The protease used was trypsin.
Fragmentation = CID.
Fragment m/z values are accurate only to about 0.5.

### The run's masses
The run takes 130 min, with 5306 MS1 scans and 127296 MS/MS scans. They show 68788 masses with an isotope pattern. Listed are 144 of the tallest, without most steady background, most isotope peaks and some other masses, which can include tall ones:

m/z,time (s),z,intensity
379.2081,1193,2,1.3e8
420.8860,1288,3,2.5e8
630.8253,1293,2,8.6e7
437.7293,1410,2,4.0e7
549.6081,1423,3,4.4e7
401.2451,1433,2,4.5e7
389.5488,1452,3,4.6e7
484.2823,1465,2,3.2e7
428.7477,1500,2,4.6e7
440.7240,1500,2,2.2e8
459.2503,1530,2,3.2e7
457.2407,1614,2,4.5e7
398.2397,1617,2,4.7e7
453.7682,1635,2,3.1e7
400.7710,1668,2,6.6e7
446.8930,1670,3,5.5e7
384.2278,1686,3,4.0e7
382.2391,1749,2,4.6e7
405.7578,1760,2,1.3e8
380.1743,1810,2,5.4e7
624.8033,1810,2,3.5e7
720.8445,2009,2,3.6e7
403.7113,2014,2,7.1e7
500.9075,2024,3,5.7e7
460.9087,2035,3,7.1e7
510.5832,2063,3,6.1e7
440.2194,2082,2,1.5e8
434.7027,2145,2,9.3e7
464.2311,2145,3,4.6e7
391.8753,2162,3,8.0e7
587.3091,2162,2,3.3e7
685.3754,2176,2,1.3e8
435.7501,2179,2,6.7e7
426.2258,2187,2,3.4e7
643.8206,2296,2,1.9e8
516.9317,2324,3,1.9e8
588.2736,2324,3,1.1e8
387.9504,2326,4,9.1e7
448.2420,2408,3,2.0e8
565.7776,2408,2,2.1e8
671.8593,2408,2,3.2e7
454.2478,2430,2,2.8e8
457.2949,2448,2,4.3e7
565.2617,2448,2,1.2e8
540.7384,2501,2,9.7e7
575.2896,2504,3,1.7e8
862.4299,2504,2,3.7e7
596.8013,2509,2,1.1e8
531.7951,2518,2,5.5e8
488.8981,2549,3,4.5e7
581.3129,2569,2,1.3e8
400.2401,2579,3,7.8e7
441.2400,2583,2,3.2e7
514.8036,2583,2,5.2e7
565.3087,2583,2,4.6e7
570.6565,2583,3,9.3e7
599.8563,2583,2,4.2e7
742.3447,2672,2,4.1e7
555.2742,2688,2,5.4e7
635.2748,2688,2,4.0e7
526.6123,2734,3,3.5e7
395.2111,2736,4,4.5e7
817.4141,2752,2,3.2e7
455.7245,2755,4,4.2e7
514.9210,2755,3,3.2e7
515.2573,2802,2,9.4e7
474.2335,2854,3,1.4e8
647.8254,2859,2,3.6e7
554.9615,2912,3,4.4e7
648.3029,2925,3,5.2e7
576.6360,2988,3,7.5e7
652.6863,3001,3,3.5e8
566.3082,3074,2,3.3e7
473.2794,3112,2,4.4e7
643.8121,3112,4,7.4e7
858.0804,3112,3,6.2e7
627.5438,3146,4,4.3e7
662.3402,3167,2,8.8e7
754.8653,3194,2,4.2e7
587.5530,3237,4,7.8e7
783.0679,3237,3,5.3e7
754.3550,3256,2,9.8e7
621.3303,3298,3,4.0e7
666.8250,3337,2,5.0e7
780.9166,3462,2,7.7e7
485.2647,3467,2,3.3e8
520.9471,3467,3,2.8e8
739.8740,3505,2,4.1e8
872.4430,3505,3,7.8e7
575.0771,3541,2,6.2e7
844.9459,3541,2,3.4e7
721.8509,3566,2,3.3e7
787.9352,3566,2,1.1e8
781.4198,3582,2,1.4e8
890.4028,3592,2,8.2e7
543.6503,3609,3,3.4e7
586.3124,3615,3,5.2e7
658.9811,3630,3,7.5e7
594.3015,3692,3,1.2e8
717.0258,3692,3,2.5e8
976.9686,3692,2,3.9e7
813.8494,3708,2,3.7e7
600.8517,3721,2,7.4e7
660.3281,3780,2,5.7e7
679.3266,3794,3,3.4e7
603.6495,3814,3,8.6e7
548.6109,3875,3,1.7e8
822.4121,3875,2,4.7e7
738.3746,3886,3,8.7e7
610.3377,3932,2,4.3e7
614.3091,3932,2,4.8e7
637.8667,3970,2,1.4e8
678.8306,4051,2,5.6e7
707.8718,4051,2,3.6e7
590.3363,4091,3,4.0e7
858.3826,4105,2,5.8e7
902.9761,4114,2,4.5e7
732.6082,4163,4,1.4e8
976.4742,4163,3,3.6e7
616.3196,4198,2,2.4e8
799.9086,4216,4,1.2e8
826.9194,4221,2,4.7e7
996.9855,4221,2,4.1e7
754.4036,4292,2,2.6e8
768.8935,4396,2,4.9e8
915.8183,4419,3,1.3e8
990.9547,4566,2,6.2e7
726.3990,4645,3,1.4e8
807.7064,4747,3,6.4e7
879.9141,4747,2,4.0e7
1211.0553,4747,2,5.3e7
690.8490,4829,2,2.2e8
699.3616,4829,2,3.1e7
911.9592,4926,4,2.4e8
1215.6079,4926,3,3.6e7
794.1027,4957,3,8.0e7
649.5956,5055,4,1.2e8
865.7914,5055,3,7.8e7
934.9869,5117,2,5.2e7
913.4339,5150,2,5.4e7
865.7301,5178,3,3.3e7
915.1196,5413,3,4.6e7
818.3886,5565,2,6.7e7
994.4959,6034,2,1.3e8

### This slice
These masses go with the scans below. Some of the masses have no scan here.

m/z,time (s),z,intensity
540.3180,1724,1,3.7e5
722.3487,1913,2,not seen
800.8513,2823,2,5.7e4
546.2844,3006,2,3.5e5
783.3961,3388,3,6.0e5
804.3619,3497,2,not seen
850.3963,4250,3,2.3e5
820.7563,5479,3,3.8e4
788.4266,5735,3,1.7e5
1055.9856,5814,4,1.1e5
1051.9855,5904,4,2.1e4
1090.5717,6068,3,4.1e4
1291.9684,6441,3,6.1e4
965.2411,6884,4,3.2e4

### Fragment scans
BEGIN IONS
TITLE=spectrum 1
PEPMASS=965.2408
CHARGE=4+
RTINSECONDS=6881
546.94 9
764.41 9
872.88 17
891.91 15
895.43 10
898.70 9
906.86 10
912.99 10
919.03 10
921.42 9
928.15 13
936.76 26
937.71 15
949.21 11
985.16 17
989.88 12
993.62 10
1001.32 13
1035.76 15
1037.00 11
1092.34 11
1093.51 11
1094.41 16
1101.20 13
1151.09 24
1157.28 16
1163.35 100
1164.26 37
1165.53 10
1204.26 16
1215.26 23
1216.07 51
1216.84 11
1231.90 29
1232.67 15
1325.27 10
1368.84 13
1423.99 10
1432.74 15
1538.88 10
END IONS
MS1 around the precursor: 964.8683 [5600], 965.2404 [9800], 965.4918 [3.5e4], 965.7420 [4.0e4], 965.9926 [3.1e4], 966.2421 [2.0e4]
Interpreted peaks:
1101.20 y18^2
1231.90 y20^2
1325.27 y21^2
1368.84 y22^2
912.99 y22^3
1432.74 y23^2
1538.88 y25^2
1163.35 y29^3
1216.07 y31^3
895.43 b9
764.41 b8-H2O
993.62 y16^2 or b18^2
Possible peptides:
1) VLGTPSVQLVQSWYVQSLLDIMEFLDKDPEDHR - 90%

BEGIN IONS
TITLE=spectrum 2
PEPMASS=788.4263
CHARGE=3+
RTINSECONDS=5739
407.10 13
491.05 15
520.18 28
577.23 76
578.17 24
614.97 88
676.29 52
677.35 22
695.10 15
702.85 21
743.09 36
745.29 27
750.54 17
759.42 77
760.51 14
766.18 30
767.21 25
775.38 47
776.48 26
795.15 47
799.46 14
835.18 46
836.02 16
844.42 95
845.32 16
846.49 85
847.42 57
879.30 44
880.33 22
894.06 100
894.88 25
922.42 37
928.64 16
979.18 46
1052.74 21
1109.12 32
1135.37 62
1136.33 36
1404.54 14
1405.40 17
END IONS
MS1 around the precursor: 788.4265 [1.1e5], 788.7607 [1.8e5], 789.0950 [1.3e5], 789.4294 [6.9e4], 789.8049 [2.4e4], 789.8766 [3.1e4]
Interpreted peaks:
407.10 y3
520.18 y4
577.23 y5
676.29 y6
775.38 y7
846.49 y8
614.97 y12^2
743.09 y14^2
799.46 y15^2
835.18 y16^2
695.10 b6
766.18 b7
879.30 b8
1135.37 b10
1404.54 b13
702.85 b13^2
759.42 b14^2
795.15 b15^2
844.42 b16^2
894.06 b17^2
922.42 b18^2
979.18 b19^2
1052.74 b20^2
1109.12 b21^2
491.05 b4-H2O
578.17 y5 13C
677.35 y6 13C
776.48 y7 13C
847.42 y8 13C
880.33 b8 13C
1136.33 b10 13C
Possible peptides:
1) YN(-nh3)TFGEALKQPDGIAVVGIFLK - 70%

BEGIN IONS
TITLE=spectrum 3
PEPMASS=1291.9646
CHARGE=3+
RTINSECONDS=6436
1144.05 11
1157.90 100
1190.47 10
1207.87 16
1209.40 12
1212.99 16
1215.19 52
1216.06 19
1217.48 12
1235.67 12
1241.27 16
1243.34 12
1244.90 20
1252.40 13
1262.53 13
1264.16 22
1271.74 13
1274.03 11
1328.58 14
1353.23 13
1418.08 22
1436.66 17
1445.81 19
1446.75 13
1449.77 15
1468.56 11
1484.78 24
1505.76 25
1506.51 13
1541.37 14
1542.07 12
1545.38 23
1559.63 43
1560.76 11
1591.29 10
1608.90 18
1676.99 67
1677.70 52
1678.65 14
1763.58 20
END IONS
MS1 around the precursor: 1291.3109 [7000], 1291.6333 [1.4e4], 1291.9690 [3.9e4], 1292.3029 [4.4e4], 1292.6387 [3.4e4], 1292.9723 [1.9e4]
Interpreted peaks:
1157.90 y20^2
1215.19 y21^2
1271.74 y22^2
1328.58 y23^2
1505.76 y26^2
1541.37 y27^2
1676.99 y30^2
1445.81 b14
1559.63 b28^2
1608.90 b29^2
1446.75 b14 13C
Possible peptides:
1) GYQ(deam)GDPSSALLELLDPEQNANFLDHYLDVPVDLSK - 30%
2) GYQGDPSSALLELLDPEQNANFLDHYLDVPVDLSK selected as M+1 - 20%
3) GYQGDPSSALLELLDPEQN(deam)ANFLDHYLDVPVDLSK - 10%
4) GYQGDPSSALLELLDPEQNAN(deam)FLDHYLDVPVDLSK - 10%

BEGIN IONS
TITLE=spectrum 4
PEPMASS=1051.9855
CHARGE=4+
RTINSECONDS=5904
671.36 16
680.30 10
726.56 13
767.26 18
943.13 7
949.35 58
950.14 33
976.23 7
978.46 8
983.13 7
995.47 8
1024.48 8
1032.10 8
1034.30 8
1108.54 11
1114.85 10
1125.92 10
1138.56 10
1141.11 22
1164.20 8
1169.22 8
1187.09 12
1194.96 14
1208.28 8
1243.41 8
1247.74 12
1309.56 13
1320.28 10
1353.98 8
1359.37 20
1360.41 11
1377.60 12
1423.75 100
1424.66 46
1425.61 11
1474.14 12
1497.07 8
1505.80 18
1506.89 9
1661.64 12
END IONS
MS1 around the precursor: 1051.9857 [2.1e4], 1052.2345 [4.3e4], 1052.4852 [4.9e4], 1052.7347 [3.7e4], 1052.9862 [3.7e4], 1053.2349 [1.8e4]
Interpreted peaks:
726.56 y13^2
671.36 b11^2
1114.85 b18^2
1208.28 b19^2
1377.60 b22^2
1353.98 b34^3
949.35 y9-NH3
1423.75 y24-H2O^2
1024.48 b8-H2O
1497.07 b24-H2O^2
Possible peptides:
1) YWTYHGSFTTPPC(cam)EEC(cam)IVWLLLKEPMTVSSDQMAK - 25%
2) GDKSFWNSASFNTETSYLHFPAFHGELTADVC(cam)FFFK - 5%
The evidence is split between these peptides.

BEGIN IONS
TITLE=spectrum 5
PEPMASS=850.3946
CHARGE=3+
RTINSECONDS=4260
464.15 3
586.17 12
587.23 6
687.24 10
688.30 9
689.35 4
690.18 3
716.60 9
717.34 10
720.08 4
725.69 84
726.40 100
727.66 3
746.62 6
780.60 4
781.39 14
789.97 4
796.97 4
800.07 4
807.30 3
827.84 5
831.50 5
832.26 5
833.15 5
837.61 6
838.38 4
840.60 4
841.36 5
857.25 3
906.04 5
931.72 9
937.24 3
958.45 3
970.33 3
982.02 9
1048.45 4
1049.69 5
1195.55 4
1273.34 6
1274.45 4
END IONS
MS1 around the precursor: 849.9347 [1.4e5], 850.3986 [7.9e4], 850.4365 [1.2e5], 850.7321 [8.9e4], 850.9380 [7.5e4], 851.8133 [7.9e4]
Interpreted peaks:
586.17 y5
687.24 y6
857.25 y8
958.45 y9
716.60 y14^2
789.97 y15^2
720.08 b6
807.30 b7
970.33 b8
1273.34 b11
931.72 b17^2
982.02 b18^2
781.39 y15-NH3^2 or y15-H2O^2
587.23 y5 13C
1274.45 b11 13C
Possible peptides:
1) STEEC(cam)LSYFGVSETTGLTPDQVK selected as M+1 - 85%

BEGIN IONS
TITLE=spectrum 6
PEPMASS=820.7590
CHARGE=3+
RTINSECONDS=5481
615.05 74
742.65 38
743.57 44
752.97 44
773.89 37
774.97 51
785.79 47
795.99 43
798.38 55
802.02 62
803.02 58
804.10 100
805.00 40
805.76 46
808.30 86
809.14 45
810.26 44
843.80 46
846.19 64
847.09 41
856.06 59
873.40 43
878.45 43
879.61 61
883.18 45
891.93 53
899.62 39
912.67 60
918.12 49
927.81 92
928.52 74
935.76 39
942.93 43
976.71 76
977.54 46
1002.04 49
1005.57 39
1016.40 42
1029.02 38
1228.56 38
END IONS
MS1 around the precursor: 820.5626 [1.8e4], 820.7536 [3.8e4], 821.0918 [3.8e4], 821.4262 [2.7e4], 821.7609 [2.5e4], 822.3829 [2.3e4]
Interpreted peaks: -
Possible peptides: not identified

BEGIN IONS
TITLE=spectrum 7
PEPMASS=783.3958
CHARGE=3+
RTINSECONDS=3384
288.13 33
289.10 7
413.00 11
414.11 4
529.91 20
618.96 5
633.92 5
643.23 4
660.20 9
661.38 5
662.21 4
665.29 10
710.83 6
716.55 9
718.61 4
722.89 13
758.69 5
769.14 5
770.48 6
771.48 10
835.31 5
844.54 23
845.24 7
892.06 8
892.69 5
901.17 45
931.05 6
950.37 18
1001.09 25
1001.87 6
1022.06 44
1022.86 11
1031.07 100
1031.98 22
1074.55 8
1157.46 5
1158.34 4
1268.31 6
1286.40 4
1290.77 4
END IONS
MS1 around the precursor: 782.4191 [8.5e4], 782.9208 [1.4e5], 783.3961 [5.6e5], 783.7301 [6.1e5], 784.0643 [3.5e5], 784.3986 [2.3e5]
Interpreted peaks:
288.13 y2
660.20 y5
529.91 y9^2
722.89 y12^2
844.54 y14^2
901.17 y15^2
950.37 y16^2
1001.09 y17^2
1074.55 y18^2
1031.07 b18^2
835.31 y14-H2O^2
892.06 y15-H2O^2
1157.46 b10-H2O
1022.06 b18-H2O^2
665.29 y11^2 or b12-H2O^2
1158.34 b10-H2O 13C
Possible peptides:
1) EAFTVIDQN(deam)RDGIIDKEDLR - 90%

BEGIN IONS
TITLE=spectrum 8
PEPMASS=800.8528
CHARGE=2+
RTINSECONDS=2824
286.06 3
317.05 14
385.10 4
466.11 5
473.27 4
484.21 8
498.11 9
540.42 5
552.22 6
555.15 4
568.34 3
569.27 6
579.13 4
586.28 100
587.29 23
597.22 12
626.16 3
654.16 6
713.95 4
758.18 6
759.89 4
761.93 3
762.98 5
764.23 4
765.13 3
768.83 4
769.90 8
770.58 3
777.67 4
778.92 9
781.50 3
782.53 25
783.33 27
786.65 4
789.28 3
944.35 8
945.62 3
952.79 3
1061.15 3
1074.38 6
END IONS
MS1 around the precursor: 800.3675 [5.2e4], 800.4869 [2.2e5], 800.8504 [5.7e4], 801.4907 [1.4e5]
Interpreted peaks:
540.42 y6
758.18 y8
944.35 y10
1061.15 b9
Possible peptides:
1) SYDYQSVCDPGAAPK - 35%

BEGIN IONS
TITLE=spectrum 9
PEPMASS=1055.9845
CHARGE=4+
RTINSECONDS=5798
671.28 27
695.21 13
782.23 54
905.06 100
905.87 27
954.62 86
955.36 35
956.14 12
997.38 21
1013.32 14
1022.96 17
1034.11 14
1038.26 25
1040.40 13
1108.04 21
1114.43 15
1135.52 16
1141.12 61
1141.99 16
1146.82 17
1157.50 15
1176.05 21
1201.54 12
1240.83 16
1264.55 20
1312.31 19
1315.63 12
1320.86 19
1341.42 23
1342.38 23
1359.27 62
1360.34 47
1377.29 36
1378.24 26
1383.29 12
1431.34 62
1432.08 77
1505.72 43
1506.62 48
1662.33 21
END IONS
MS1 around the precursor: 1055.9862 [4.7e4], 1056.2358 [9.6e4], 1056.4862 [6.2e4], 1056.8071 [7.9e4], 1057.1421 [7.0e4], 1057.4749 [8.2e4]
Interpreted peaks:
695.21 y6
782.23 y7
997.38 y17^2
1341.42 b11
671.28 b11^2
1264.55 b20^2
1506.62 b24^2
1114.43 b27^3
1359.27 b34^3
1383.29 y23-H2O^2
1312.31 y22^2 or b21-H2O^2
1342.38 b11 13C
Possible peptides:
1) YWTYHGSFTTPPC(cam)EEC(cam)IVWLLLKEPMTVSSDQM(ox)AK - 75%

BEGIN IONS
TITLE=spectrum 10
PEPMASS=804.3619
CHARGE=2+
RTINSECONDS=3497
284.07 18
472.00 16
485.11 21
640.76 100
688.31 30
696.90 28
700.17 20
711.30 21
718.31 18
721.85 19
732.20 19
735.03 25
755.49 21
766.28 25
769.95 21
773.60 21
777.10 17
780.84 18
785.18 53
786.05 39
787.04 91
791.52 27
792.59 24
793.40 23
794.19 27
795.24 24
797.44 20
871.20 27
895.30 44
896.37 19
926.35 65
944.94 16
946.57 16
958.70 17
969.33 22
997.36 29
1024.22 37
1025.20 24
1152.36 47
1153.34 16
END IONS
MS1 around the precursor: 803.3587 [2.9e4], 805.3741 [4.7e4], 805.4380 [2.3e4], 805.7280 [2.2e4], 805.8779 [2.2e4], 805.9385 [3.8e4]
Interpreted peaks:
485.11 y3
735.03 y5
895.30 y7
1024.22 y8
1152.36 y9
896.37 y7 13C
1025.20 y8 13C
1153.34 y9 13C
Possible peptides:
1) VDQLQEGCSYYFR - 99%

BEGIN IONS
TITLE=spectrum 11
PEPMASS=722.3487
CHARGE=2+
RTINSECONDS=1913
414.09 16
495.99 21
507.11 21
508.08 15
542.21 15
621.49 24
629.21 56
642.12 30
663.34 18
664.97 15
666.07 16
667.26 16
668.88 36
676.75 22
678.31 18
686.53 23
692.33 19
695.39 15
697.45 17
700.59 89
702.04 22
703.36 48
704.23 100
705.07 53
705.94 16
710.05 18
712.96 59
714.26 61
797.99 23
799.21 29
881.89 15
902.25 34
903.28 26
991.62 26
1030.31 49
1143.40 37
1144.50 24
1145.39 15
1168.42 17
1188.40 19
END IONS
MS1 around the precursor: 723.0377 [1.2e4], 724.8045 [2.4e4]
Interpreted peaks:
629.21 y5
799.21 y7
902.25 y8
1030.31 y9
1143.40 y10
414.09 b4
702.04 b7
1168.42 b11
542.21 y4 or b5
712.96 precursor-H2O^2
714.26 precursor-NH3^2
1144.50 y10 13C
Possible peptides:
1) NSVLQCGISHEEK - 99%

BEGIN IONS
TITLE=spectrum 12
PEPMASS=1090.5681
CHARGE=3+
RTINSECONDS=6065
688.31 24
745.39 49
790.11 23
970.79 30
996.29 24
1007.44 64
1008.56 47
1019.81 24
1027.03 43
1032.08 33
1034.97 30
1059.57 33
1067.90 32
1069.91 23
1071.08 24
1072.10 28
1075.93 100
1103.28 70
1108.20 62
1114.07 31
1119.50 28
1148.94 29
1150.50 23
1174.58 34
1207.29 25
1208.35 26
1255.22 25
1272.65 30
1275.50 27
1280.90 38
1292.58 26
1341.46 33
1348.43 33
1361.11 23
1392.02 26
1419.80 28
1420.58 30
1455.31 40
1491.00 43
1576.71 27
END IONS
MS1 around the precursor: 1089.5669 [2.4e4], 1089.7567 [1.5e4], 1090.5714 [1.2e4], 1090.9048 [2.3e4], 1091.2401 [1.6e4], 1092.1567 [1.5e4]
Interpreted peaks:
745.39 y7
1007.44 y9
1576.71 y15
1419.80 b12
996.29 b17^2
1491.00 b27^2
1071.08 y20-H2O^2
1292.58 a11
1008.56 y9 13C
Possible peptides:
1) EVYLQDSFKPLVC(cam)ISPNASLFDAVSSLIR selected as M+1 - 25%
2) EVYLQDSFKPLVC(cam)ISPN(deam)ASLFDAVSSLIR - 25%
3) EVYLQ(deam)DSFKPLVC(cam)ISPNASLFDAVSSLIR - 10%

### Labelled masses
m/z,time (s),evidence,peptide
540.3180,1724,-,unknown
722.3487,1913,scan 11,NSVLQCGISHEEK
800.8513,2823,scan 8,SYDYQSVCDPGAAPK (only a guess)
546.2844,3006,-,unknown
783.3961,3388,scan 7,EAFTVIDQN(deam)RDGIIDKEDLR
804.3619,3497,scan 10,VDQLQEGCSYYFR
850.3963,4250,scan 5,STEEC(cam)LSYFGVSETTGLTPDQVK selected as M+1
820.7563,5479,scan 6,unknown
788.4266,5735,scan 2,YN(-nh3)TFGEALKQPDGIAVVGIFLK (uncertain)
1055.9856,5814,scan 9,YWTYHGSFTTPPC(cam)EEC(cam)IVWLLLKEPMTVSSDQM(ox)AK (uncertain)
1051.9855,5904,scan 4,YWTYHGSFTTPPC(cam)EEC(cam)IVWLLLKEPMTVSSDQMAK (only a guess)
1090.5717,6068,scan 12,EVYLQDSFKPLVC(cam)ISPNASLFDAVSSLIR selected as M+1 (only a guess)
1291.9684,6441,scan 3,GYQ(deam)GDPSSALLELLDPEQNANFLDHYLDVPVDLSK (only a guess)
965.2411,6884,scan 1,VLGTPSVQLVQSWYVQSLLDIMEFLDKDPEDHR